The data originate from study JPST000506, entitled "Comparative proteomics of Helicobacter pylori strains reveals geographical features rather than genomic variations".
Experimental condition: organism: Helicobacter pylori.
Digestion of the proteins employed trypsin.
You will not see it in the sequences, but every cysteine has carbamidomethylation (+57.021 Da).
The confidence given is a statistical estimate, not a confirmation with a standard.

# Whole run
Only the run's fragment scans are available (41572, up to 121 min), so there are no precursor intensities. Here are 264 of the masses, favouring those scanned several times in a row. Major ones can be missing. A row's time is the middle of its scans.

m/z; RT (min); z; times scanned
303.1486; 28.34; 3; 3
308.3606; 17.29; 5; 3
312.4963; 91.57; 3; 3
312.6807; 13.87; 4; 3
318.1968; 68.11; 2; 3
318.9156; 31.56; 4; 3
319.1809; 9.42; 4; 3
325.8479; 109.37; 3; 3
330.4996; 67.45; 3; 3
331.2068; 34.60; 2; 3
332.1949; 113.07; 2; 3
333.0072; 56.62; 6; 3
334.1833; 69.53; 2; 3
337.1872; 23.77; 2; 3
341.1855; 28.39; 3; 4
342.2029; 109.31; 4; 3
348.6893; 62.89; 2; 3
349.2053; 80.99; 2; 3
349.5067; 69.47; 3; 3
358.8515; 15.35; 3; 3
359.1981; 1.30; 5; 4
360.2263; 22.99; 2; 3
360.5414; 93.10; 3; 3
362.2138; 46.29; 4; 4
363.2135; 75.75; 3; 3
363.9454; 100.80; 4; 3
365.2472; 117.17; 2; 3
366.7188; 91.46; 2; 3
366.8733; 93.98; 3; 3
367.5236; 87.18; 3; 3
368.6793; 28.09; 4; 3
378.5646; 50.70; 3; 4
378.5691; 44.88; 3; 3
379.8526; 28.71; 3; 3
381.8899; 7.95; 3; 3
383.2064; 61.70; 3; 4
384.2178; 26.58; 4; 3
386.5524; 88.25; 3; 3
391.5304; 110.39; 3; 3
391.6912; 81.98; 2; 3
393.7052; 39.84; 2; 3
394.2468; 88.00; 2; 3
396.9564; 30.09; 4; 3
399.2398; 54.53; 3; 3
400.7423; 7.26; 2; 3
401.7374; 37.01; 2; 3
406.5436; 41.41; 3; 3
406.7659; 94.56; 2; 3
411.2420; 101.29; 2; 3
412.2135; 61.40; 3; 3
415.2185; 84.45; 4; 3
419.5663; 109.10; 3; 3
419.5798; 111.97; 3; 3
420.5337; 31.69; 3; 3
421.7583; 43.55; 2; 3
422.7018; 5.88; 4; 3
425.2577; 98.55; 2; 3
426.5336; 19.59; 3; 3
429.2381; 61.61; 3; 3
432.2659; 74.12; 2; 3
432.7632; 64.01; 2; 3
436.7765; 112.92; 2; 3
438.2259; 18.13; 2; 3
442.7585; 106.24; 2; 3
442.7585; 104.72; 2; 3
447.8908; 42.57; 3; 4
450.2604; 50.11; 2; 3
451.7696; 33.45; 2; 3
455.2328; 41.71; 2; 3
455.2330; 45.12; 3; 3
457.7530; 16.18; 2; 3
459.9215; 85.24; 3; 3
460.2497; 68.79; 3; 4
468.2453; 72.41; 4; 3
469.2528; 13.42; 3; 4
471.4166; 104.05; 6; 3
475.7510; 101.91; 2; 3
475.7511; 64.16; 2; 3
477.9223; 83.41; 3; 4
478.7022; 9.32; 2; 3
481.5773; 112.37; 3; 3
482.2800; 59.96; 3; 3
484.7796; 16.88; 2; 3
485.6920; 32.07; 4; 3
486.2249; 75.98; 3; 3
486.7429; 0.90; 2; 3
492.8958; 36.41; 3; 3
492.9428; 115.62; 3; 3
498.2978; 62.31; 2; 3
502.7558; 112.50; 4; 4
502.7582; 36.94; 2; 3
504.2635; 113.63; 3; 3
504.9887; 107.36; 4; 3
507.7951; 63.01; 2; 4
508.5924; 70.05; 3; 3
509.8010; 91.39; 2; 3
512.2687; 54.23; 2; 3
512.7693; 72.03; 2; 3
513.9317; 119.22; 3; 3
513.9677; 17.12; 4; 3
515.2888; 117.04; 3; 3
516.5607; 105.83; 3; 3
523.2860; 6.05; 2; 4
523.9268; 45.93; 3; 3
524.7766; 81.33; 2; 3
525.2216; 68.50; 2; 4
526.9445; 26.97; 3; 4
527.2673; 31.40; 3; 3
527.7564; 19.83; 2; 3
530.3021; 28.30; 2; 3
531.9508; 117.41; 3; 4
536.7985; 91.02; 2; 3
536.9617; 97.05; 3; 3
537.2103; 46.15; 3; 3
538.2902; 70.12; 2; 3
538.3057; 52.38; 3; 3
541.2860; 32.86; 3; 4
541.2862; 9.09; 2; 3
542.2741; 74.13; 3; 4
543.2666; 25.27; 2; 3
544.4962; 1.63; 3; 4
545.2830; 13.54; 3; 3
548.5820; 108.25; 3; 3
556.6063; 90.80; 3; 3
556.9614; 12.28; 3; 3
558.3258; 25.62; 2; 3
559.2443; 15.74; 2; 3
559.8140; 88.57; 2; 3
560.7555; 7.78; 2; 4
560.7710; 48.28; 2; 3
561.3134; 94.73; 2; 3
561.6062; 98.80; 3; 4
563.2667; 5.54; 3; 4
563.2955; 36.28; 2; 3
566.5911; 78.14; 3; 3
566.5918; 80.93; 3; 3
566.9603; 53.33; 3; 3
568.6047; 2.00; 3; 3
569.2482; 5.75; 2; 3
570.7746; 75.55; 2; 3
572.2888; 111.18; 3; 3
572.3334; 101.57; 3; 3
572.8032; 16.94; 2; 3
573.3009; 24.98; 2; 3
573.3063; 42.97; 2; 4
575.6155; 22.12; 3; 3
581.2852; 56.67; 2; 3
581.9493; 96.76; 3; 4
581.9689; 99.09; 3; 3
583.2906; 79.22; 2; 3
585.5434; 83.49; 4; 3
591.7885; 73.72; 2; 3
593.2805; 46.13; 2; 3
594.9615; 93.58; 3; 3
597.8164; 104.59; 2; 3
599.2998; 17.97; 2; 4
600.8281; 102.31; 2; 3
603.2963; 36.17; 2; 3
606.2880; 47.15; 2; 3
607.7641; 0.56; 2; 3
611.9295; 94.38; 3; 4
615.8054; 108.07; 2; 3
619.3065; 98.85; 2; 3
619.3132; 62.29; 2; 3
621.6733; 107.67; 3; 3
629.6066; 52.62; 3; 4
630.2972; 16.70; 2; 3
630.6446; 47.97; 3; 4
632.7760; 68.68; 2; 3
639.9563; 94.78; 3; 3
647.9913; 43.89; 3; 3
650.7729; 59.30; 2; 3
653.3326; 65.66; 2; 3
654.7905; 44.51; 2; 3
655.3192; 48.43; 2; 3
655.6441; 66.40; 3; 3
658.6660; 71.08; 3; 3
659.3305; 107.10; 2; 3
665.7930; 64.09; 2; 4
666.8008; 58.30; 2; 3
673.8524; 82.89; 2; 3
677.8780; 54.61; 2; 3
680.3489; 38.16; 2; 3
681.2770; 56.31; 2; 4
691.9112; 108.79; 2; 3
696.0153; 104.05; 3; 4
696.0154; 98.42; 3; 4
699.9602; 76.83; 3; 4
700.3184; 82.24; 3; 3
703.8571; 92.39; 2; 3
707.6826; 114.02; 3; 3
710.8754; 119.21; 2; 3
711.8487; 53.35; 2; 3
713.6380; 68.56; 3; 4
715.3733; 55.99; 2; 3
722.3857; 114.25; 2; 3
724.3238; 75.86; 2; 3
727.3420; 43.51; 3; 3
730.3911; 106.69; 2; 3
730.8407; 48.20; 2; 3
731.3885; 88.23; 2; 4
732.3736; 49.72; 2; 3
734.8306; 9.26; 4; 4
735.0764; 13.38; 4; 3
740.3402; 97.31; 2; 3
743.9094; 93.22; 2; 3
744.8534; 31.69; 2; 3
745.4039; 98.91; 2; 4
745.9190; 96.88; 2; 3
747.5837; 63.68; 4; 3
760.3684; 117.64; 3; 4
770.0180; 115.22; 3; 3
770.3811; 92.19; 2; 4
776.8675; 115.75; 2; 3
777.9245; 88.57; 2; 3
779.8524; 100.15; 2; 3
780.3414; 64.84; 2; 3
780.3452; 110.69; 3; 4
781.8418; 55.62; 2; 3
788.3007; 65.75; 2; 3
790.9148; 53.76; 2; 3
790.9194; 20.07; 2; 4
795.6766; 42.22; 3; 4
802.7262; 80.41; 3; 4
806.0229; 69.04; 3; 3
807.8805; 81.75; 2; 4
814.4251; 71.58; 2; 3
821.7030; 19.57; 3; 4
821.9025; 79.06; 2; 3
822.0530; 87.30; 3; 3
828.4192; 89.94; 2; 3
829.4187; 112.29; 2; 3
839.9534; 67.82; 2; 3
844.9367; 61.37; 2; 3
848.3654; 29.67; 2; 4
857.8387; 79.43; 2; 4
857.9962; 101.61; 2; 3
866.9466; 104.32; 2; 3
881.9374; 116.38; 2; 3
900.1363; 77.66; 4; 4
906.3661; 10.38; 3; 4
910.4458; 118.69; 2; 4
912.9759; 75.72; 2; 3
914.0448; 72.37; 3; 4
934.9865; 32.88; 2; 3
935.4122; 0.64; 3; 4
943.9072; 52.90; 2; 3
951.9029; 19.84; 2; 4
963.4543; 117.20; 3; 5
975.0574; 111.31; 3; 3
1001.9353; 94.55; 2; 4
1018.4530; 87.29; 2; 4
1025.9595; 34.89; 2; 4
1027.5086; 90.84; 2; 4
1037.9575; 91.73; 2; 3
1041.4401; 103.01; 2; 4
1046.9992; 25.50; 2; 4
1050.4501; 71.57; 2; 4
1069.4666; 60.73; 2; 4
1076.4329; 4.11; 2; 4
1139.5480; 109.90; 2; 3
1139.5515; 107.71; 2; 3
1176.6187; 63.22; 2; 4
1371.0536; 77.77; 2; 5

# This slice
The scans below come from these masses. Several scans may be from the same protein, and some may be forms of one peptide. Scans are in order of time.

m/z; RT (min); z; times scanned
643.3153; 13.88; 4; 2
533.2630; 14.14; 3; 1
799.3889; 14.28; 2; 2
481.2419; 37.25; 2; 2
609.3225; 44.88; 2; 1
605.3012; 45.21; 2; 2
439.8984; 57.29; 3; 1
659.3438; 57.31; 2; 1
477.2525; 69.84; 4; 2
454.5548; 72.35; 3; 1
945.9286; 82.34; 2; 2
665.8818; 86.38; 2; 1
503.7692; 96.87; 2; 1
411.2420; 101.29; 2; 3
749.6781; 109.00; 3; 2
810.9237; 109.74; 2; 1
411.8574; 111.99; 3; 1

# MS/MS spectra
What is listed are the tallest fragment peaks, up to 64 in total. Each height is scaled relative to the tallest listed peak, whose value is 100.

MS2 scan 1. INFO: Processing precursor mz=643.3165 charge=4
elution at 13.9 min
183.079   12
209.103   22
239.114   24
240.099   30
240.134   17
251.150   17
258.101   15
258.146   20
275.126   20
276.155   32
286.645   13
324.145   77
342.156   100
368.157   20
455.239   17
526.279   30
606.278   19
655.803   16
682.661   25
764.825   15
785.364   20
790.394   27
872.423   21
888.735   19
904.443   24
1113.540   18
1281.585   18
Peptide candidates:
1) GFHLAPSHEEKPQHANLASQDEK | probable, 90%
From: Flagellar protein (F7218_05810, A0A7K1P1M1)
Peak assignments: 342.156 b3, 324.145 b3-H2O, 276.155 y2, 526.279 b5, 790.394 y7, 904.443 y8, 209.103 int HA, 258.146 y2-H2O, 606.278 y5, 251.150 int HL, 455.239 b4

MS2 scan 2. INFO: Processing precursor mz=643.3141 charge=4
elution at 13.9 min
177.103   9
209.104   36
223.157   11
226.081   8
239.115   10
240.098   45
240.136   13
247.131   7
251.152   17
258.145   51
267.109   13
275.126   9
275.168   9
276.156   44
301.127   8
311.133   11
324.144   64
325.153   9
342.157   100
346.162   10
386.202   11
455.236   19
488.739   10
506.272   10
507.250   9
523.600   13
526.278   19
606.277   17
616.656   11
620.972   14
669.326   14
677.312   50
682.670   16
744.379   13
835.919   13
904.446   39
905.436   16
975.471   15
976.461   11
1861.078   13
The same precursor as scan 1 and at about the same time. Shared peaks include that scan's b3, b4, b5, y2, y5 and y8.
Peptide candidates:
1) GFHLAPSHEEKPQHANLASQDEK | confident, 99%
From: Flagellar protein (F7218_05810, A0A7K1P1M1)
Peak assignments: 342.157 b3, 324.144 b3-H2O, 258.145 y2-H2O, 677.312 y6, 276.156 y2, 904.446 y8, 209.104 int HA, 455.236 b4, 526.278 b5, 251.152 int HL, 606.277 y5, 975.471 y9, 669.326 y12++, 620.972 y16+++, 267.109 int HE, 223.157 int HL-CO, 976.461 b9, 386.202 int NLAS, 239.115 int HE-CO, 488.739 b9++, 177.103 a2

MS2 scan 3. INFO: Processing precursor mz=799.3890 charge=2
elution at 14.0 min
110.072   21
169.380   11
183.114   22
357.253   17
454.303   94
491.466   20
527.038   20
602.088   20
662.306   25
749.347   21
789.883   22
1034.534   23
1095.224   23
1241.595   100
Peptide candidates:
1) EVQPDSNDSATPPIK | possible, 60%
From: a variant or close relative of Flagellar protein (F7218_05810, A0A7K1P1M1), if the peptide is right
Peak assignments: 1241.595 y12, 454.303 y4, 357.253 y3

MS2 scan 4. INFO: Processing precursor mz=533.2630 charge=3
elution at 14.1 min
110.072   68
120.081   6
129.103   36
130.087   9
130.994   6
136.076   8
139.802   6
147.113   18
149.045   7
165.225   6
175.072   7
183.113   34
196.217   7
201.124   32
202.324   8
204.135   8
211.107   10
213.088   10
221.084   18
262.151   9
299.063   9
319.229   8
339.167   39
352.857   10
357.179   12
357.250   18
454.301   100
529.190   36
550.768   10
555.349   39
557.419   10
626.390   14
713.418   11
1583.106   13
Peptide candidates:
1) EVQPDSNDSATPPIK | confident, 99%
From: a variant or close relative of Flagellar protein (F7218_05810, A0A7K1P1M1)
Peak assignments: 454.301 y4, 555.349 y5, 339.167 b3-H2O, 129.103 y1-H2O, 529.190 int PDSND, 201.124 a2, 357.250 y3, 147.113 y1, 626.390 y6, 357.179 b3, 713.418 y7, 211.107 b2-H2O, 213.088 int PD, 130.087 y1-NH3

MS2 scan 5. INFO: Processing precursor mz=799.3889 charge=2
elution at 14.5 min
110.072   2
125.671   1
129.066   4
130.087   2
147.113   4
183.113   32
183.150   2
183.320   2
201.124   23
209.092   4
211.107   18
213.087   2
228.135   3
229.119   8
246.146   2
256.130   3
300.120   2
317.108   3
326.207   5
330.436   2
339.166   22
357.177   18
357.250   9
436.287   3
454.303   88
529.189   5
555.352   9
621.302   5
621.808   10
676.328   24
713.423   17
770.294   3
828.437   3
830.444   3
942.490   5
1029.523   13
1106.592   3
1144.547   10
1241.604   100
Same neutral mass as scan 4, at another charge and at about the same time. Shared peaks include scan 4's b3, y1, y3, y4, y5 and y7.
Peptide candidates:
1) EVQPDSNDSATPPIK | confident, 99%
From: a variant or close relative of Flagellar protein (F7218_05810, A0A7K1P1M1)
Peak assignments: 1241.604 y12, 454.303 y4, 676.328 y13-H2O++, 201.124 a2, 339.166 b3-H2O, 357.177 b3, 211.107 b2-H2O, 713.423 y7, 1029.523 y10, 1144.547 y11, 555.352 y5, 357.250 y3, 229.119 b2, 529.189 int PDSND, 621.302 y12++, 942.490 y9, 147.113 y1, 228.135 int VQ, 317.108 int DSN, 300.120 int PDS, 213.087 int PD, 130.087 y1-NH3

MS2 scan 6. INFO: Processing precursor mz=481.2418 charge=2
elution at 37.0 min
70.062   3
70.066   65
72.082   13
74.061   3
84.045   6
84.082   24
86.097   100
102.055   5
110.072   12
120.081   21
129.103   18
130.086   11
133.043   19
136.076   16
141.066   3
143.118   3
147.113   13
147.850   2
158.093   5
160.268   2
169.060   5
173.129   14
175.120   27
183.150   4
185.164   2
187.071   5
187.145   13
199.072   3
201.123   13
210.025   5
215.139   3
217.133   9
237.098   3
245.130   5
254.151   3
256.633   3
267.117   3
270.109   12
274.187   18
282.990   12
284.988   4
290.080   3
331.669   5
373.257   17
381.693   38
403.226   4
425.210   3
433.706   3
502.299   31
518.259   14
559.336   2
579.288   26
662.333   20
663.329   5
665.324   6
Peptide candidates:
1) EGLCEVVR | confident, 99%
From: Aminotransferase (BCM300_01526, A0A238GX37)
Peak assignments: 86.097 imm L/I, 502.299 y4, 175.120 y1, 662.333 y5, 133.043 imm C(cam), 274.187 y2, 373.257 y3, 72.082 imm V, 84.045 imm E-H2O, 331.669 y5++, 187.071 b2, 102.055 a1, 169.060 b2-H2O, 158.093 y1-NH3

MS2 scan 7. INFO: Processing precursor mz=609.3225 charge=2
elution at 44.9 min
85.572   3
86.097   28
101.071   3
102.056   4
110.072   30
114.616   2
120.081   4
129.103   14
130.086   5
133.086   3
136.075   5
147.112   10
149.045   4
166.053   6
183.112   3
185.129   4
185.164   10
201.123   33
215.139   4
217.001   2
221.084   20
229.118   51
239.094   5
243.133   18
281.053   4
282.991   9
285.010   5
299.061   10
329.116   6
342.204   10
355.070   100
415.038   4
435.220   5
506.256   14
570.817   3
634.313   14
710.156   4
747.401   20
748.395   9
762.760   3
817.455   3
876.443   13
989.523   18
Peptide candidates:
1) VELEIQASNSK | confident, 99%
From: Flagellar protein (F7218_05810, A0A7K1P1M1)
Peak assignments: 229.118 b2, 201.123 a2, 86.097 imm L/I, 747.401 y7, 243.133 int EL, 989.523 y9, 506.256 y5, 634.313 y6, 129.103 y1-H2O, 876.443 y8, 342.204 b3, 147.112 y1, 435.220 y4, 130.086 y1-NH3, 215.139 int EL-CO, 102.056 imm E, 101.071 imm Q

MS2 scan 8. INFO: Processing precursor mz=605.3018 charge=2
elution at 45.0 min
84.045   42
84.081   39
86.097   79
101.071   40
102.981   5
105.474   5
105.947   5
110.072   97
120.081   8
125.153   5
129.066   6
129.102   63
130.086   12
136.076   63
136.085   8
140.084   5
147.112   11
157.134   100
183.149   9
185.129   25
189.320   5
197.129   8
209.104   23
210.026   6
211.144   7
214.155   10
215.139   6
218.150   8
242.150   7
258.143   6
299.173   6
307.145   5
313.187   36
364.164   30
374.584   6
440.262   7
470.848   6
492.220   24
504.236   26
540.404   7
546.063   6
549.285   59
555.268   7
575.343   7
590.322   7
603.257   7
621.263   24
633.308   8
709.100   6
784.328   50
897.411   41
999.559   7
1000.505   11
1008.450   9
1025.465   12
Peptide candidates:
1) AIQLYEQGCK | confident, 99%
From: Beta-lactamase (hcpA, A5JG55)
Peak assignments: 157.134 a2, 86.097 imm L/I, 129.102 y1-H2O, 136.076 imm Y, 784.328 y6, 84.045 imm E-H2O, 897.411 y7, 101.071 imm Q, 84.081 imm K-NH3, 313.187 b3, 364.164 y3, 504.236 y8-H2O++, 185.129 b2, 492.220 y4, 621.263 y5, 1025.465 y8, 130.086 y1-NH3, 147.112 y1, 214.155 int IQ-CO, 1008.450 y8-NH3, 242.150 int IQ, 603.257 y5-H2O, 307.145 y2

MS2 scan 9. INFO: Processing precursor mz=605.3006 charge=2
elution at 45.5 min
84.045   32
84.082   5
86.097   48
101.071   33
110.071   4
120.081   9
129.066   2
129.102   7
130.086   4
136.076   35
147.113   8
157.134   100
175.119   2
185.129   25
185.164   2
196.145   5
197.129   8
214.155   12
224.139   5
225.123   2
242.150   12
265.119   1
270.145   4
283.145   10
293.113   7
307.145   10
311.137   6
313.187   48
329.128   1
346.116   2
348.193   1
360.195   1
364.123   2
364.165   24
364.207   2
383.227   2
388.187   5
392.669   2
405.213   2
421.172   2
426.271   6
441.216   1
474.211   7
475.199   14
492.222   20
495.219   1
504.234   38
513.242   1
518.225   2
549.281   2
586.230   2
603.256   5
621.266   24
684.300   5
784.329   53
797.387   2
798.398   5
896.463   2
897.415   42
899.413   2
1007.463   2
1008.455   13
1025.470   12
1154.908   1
Same precursor as scan 8. Shared peaks include scan 8's y1, y2, y3, y4, y5, y6, y7 and y8.
Peptide candidates:
1) AIQLYEQGCK | confident, 99%
From: Beta-lactamase (hcpA, A5JG55)
Peak assignments: 157.134 a2, 784.329 y6, 313.187 b3, 86.097 imm L/I, 897.415 y7, 504.234 y8-H2O++, 136.076 imm Y, 101.071 imm Q, 84.045 imm E-H2O, 185.129 b2, 364.165 y3, 621.266 y5, 492.222 y4, 475.199 y4-NH3, 1008.455 y8-NH3, 214.155 int IQ-CO, 242.150 int IQ, 1025.470 y8, 307.145 y2, 147.113 y1, 293.113 int YE, 474.211 y4-H2O, 129.102 y1-H2O, 311.137 y5++, 426.271 b4, 603.256 y5-H2O, 84.082 imm K-NH3, 130.086 y1-NH3, 1007.463 y8-H2O, 392.669 y6++, 421.172 int YEQ, 405.213 int QLY, 346.116 int QGC, 265.119 int YE-CO, 513.242 y8++

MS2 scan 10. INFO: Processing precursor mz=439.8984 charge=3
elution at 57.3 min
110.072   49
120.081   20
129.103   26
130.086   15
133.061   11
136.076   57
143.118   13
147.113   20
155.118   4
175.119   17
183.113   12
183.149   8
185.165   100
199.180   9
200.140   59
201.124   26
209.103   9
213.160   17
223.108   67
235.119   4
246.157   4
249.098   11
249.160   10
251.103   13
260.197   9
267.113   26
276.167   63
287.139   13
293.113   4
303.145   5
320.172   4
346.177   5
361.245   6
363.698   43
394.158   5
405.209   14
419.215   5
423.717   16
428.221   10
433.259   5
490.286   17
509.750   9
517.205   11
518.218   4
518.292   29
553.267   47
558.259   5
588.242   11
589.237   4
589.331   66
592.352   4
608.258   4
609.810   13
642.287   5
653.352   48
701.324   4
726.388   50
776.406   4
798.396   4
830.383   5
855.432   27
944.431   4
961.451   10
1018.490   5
Peptide candidates:
1) VLSYEHAIETR | confident, 99%
From: a variant or close relative of Aminotransferase (BCM300_01526, A0A238GX37)
Peak assignments: 185.165 a2, 223.108 int SY-CO, 589.331 y5, 276.167 y2, 136.076 imm Y, 726.388 y6, 110.072 imm H, 553.267 y9++, 363.698 y6++, 518.292 y4, 855.432 y7, 201.124 int LS, 175.119 y1, 213.160 b2, 405.209 y3, 609.810 y10++, 251.103 int SY, 183.113 int LS-H2O, 517.205 int SYEH, 428.221 y7++, 209.103 int HA, 509.750 y8++, 419.215 y7-H2O++, 1018.490 y8, 293.113 int YE

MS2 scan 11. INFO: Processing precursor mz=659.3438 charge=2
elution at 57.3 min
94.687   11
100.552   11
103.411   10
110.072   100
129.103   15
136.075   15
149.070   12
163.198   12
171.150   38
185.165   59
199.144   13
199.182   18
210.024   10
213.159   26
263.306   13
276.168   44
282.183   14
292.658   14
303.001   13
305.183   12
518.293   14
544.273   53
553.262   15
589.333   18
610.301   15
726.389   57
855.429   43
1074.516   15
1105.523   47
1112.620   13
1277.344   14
The same neutral mass as scan 10, in a different charge state and at about the same time. The peaks in common include that scan's b2, y2, y4, y5, y6, y7 and y9++.
Peptide candidates:
1) VLSYEHAIETR | confident, 99%
From: a variant or close relative of Aminotransferase (BCM300_01526, A0A238GX37)
Peak assignments: 110.072 imm H, 185.165 a2, 726.389 y6, 1105.523 y9, 276.168 y2, 855.429 y7, 213.159 b2, 589.333 y5, 553.262 y9++, 136.075 imm Y, 518.293 y4, 282.183 b3-H2O

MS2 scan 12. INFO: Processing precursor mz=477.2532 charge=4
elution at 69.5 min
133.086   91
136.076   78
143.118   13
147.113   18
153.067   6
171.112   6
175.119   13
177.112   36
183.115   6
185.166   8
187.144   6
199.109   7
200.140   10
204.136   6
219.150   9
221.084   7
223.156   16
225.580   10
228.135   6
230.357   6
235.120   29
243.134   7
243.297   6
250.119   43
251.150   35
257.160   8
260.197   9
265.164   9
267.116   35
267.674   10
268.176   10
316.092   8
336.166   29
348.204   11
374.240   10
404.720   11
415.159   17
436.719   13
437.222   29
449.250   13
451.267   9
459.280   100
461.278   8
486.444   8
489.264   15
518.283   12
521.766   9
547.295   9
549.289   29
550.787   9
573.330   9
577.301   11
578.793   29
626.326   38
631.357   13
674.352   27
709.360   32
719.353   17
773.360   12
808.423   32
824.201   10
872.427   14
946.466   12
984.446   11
Peptide candidates:
1) TPHIISTGGGIVM(ox)HDNLK | confident, 99%
From: Shikimate kinase (aroK, A0A1A9GWW5)
Peak assignments: 626.326 y5, 709.360 b14++, 336.166 b3, 578.793 y11++, 147.113 y1, 489.264 y4, 872.427 y7, 436.719 y7++, 449.250 b4, 631.357 b6-H2O, 773.360 y6, 404.720 y7-CH4SO++, 348.204 int PHI, 374.240 y3, 260.197 y2, 451.267 int HIIS, 521.766 y9++, 199.109 b2, 228.135 int GGI, 171.112 a2

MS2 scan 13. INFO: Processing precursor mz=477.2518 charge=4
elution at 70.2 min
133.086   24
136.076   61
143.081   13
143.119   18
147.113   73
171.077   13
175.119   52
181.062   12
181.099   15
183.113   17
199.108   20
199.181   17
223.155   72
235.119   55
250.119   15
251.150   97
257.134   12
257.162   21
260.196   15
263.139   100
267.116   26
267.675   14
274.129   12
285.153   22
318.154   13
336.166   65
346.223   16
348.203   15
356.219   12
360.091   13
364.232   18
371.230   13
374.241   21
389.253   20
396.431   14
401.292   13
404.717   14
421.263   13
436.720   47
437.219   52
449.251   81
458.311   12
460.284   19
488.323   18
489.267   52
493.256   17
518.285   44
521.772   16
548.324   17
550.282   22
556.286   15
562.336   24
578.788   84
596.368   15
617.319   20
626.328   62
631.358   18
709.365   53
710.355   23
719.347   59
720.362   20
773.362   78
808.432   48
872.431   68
The same precursor as scan 12. Recurring here: scan 12's y3, y4, y5, y6, y7, y7++, y9++ and y11++.
Peptide candidates:
1) TPHIISTGGGIVM(ox)HDNLK | confident, 99%
From: Shikimate kinase (aroK, A0A1A9GWW5)
Peak assignments: 251.150 int HI, 578.788 y11++, 449.251 b4, 773.362 y6, 147.113 y1, 223.155 int HI-CO, 872.431 y7, 336.166 b3, 626.328 y5, 235.119 int PH, 709.365 b14++, 437.219 y7++ isotope, 489.267 y4, 808.432 y7-CH4SO, 436.720 y7++, 518.285 y10-CH4SO++, 562.336 b5, 550.282 y10++, 374.241 y3, 199.108 b2, 631.358 b6-H2O, 364.232 int HII, 493.256 y8++, 548.324 int PHIIS, 521.772 y9++, 181.099 b2-H2O, 348.203 int PHI, 260.196 y2, 404.717 y7-CH4SO++, 318.154 b3-H2O

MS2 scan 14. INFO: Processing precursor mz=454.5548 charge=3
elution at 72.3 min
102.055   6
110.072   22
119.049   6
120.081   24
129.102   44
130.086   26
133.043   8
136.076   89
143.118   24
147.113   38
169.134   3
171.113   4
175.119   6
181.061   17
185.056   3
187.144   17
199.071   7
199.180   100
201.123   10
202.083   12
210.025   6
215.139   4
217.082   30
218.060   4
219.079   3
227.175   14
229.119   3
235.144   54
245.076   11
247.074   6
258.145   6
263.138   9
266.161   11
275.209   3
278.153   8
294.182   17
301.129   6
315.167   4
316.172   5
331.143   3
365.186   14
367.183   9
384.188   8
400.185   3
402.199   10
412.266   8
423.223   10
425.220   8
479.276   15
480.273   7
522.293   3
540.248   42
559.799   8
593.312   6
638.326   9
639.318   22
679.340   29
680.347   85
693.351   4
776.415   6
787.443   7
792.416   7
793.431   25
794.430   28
Peptide candidates:
1) DECGLDFIHKK | confident, 99%
From: Aminotransferase (BCM300_01526, A0A238GX37)
Peak assignments: 129.102 y1-H2O, 147.113 y1, 217.082 a2, 130.086 y1-NH3, 120.081 imm F, 110.072 imm H, 479.276 y8++, 245.076 b2, 133.043 imm C(cam), 412.266 y3, 787.443 y6, 102.055 imm E, 275.209 y2

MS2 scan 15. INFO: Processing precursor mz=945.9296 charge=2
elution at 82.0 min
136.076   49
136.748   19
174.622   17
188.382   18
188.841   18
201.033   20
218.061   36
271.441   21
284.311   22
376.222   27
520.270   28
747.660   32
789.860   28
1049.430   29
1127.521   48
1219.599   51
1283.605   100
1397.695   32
Peptide candidates:
1) GCYNLGVM(ox)QYNAQGTAK | probable, 90%
From: Beta-lactamase (hcpA, A5JG55)
Peak assignments: 1283.605 y12, 1219.599 y12-CH4SO, 136.076 imm Y, 1127.521 y10, 218.061 b2, 376.222 y4

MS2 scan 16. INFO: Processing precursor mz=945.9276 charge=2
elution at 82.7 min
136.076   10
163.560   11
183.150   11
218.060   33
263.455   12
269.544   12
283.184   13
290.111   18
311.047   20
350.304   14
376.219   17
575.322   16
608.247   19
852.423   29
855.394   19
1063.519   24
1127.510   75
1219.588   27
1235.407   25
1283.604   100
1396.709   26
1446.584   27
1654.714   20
The same precursor as scan 15. Shared peaks include that scan's b2, y4, y10 and y12.
Peptide candidates:
1) GCYNLGVM(ox)QYNAQGTAK | probable, 90%
From: Beta-lactamase (hcpA, A5JG55)
Peak assignments: 1283.604 y12, 1127.510 y10, 218.060 b2, 852.423 y8, 1396.709 y13, 1063.519 y10-CH4SO, 608.247 b5, 376.219 y4, 575.322 y6, 136.076 imm Y

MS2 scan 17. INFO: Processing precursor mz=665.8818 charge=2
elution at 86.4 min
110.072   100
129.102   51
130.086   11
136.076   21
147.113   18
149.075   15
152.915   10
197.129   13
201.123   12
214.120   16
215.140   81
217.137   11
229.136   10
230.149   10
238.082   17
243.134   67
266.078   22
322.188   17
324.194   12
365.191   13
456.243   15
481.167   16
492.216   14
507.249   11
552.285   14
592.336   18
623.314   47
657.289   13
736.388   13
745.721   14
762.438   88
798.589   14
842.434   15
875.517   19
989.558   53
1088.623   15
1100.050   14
Peptide candidates:
1) ELVNLGIESTKK | confident, 99%
From: Beta-lactamase (hcpA, A5JG55)
Peak assignments: 762.438 y7, 215.140 a2, 243.134 b2, 989.558 y9, 129.102 y1-H2O, 875.517 y8, 147.113 y1, 592.336 y5, 214.120 int VN, 456.243 b4, 1088.623 y10, 324.194 b3-H2O, 130.086 y1-NH3, 230.149 int TK

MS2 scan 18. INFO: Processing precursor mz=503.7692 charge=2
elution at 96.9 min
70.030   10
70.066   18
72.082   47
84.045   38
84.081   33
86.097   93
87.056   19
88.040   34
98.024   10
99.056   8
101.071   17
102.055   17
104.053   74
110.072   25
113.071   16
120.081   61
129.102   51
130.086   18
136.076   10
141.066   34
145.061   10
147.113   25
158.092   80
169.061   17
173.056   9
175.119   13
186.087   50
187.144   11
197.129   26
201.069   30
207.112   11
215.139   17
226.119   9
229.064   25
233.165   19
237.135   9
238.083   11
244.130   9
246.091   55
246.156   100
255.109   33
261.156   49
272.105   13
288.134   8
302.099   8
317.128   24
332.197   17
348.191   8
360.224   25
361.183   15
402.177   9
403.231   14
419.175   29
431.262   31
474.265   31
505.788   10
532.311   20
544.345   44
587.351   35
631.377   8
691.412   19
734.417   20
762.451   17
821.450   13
Peptide candidates:
1) NASFIIDAR | confident, 99%
From: Shikimate kinase (aroK, A0A1A9GWW5)
Peak assignments: 246.156 y2, 86.097 imm L/I, 158.092 a2, 120.081 imm F, 186.087 b2, 587.351 y5, 88.040 imm D, 255.109 b3-H2O, 474.265 y4, 734.417 y6, 87.056 a1, 169.061 b2-NH3, 361.183 y3, 821.450 y7, 175.119 y1, 402.177 b4-H2O, 348.191 int SFI

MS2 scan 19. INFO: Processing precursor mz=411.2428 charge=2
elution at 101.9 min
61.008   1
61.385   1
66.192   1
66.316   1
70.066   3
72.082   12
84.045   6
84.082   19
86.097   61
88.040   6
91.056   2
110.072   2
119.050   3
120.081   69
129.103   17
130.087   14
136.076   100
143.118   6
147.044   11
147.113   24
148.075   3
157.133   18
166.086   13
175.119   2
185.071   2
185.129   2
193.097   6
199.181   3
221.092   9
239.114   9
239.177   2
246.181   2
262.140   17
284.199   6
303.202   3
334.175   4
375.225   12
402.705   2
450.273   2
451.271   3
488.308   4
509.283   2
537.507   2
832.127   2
Peptide candidates:
1) YGLLLDK | confident, 99%
From: Flagellar protein (F7218_05810, A0A7K1P1M1)
Peak assignments: 136.076 imm Y, 86.097 imm L/I, 147.113 y1, 84.082 imm K-NH3, 129.103 y1-H2O, 262.140 y2, 130.087 y1-NH3, 375.225 y3, 221.092 b2, 284.199 int GLL, 193.097 a2, 88.040 imm D, 488.308 y4, 334.175 b3

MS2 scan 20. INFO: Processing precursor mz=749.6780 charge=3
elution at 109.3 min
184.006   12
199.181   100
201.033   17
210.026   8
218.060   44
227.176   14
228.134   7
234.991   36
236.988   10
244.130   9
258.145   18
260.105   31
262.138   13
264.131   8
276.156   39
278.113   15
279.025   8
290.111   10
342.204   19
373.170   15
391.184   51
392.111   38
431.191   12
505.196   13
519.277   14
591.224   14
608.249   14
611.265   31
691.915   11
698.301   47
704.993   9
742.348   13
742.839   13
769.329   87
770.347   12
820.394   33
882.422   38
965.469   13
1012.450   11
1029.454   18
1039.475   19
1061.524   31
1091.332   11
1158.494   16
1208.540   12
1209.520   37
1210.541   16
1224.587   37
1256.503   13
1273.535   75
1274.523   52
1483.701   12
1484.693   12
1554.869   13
Peptide candidates:
1) GCYNLGVMQYNAQGTAKDEK | probable, 90%
From: Beta-lactamase (hcpA, A5JG55)
Peak assignments: 391.184 y3, 218.060 b2, 276.156 y2, 1224.587 y11, 820.394 y15++, 1061.524 y10, 258.145 y2-H2O, 373.170 y3-H2O, 608.249 b5, 519.277 y4, 591.224 b5-NH3, 742.348 y13++
Looks chimeric with: LIDEM(ox)IASGYEDK [z=2] - 227.176 b2, 262.138 y2, 342.204 b3, 611.265 y5, 698.301 y6, 882.422 y8, 1029.454 y9, 1158.494 y10, 1273.535 y11

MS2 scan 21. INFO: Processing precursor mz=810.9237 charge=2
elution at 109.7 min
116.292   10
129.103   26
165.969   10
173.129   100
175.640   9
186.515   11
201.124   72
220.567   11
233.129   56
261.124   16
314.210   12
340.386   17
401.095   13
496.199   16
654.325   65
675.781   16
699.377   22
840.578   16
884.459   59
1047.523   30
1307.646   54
Peptide candidates:
1) SLLPYYANAHSVASK | probable, 90%
From: Aminotransferase (BCM300_01526, A0A238GX37)
Peak assignments: 173.129 a2, 201.124 b2, 654.325 y12++, 884.459 y9, 233.129 int PY-CO, 1307.646 y12, 1047.523 y10, 129.103 y1-H2O, 699.377 y7, 261.124 int PY, 314.210 b3

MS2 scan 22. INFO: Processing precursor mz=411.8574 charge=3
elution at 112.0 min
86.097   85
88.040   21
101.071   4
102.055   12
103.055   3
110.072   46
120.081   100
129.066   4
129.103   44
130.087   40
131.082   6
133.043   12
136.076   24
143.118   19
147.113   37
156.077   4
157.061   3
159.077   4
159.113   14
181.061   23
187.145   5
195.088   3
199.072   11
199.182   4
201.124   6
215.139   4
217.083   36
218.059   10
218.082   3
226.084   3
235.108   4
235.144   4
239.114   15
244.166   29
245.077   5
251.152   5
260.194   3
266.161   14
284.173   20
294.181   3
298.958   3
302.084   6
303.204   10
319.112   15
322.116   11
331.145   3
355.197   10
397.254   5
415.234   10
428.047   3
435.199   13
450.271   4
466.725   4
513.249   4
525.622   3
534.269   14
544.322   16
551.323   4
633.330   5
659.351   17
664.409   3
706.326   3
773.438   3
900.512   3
Against scan 14, the neutral mass is about 128.09 Da lighter. Recurring here: scan 14's b2 and y1. Moved by the same mass, divided by the ion's charge: scan 14's y3 to 284.173 (y2 here), y6 to 659.351 (y5 here), y8++ to 415.234 (y7++ here).
Peptide candidates:
1) DECGLDFIHK | confident, 99%
From: Aminotransferase (BCM300_01526, A0A238GX37)
Peak assignments: 120.081 imm F, 86.097 imm L/I, 110.072 imm H, 129.103 y1-H2O, 130.087 y1-NH3, 147.113 y1, 217.083 a2, 88.040 a1, 284.173 y2, 659.351 y5, 544.322 y4, 266.161 y2-H2O, 133.043 imm C(cam), 102.055 imm E, 415.234 y7++, 218.059 int CG, 245.077 b2, 251.152 int IH, 397.254 y3, 513.249 int DFIH, 331.145 int CGL

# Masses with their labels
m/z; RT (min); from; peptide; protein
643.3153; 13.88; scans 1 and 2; GFHLAPSHEEKPQHANLASQDEK; Flagellar protein (A0A7K1P1M1)
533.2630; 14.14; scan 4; EVQPDSNDSATPPIK; a variant or close relative of Flagellar protein (A0A7K1P1M1)
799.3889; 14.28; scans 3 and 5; EVQPDSNDSATPPIK; a variant or close relative of Flagellar protein (A0A7K1P1M1)
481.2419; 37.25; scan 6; EGLCEVVR; Aminotransferase (A0A238GX37)
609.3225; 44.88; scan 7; VELEIQASNSK; Flagellar protein (A0A7K1P1M1)
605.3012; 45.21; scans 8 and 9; AIQLYEQGCK; hcpA
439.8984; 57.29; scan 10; VLSYEHAIETR; a variant or close relative of Aminotransferase (A0A238GX37)
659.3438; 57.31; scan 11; VLSYEHAIETR; a variant or close relative of Aminotransferase (A0A238GX37)
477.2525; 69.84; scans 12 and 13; TPHIISTGGGIVM(ox)HDNLK; aroK
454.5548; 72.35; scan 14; DECGLDFIHKK; Aminotransferase (A0A238GX37)
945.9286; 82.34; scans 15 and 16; GCYNLGVM(ox)QYNAQGTAK; hcpA
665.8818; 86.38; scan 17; ELVNLGIESTKK; hcpA
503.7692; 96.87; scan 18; NASFIIDAR; aroK
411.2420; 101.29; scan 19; YGLLLDK; Flagellar protein (A0A7K1P1M1)
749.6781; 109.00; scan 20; GCYNLGVMQYNAQGTAKDEK; hcpA
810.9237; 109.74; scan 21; SLLPYYANAHSVASK; Aminotransferase (A0A238GX37)
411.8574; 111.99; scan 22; DECGLDFIHK; Aminotransferase (A0A238GX37)

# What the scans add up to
- Scans 1, 2, 4, 5, 7 and 19: 4 peptides of Flagellar protein (F7218_05810, A0A7K1P1M1) or of its close relatives. Scan 3 may belong here too.
- Scans 6, 10, 11, 14, 21 and 22: 5 peptides of Aminotransferase (BCM300_01526, A0A238GX37) or of its close relatives.
- Scans 8, 9, 15, 16, 17 and 20: 4 peptides of Beta-lactamase (hcpA, A5JG55). These scans cover residues 31-42, 84-93 and 203-222 of its 250 residues.
- Scans 12, 13 and 18: 2 peptides of Shikimate kinase (aroK, A0A1A9GWW5). These scans cover residues 72-89 and 139-147 of its 162 residues.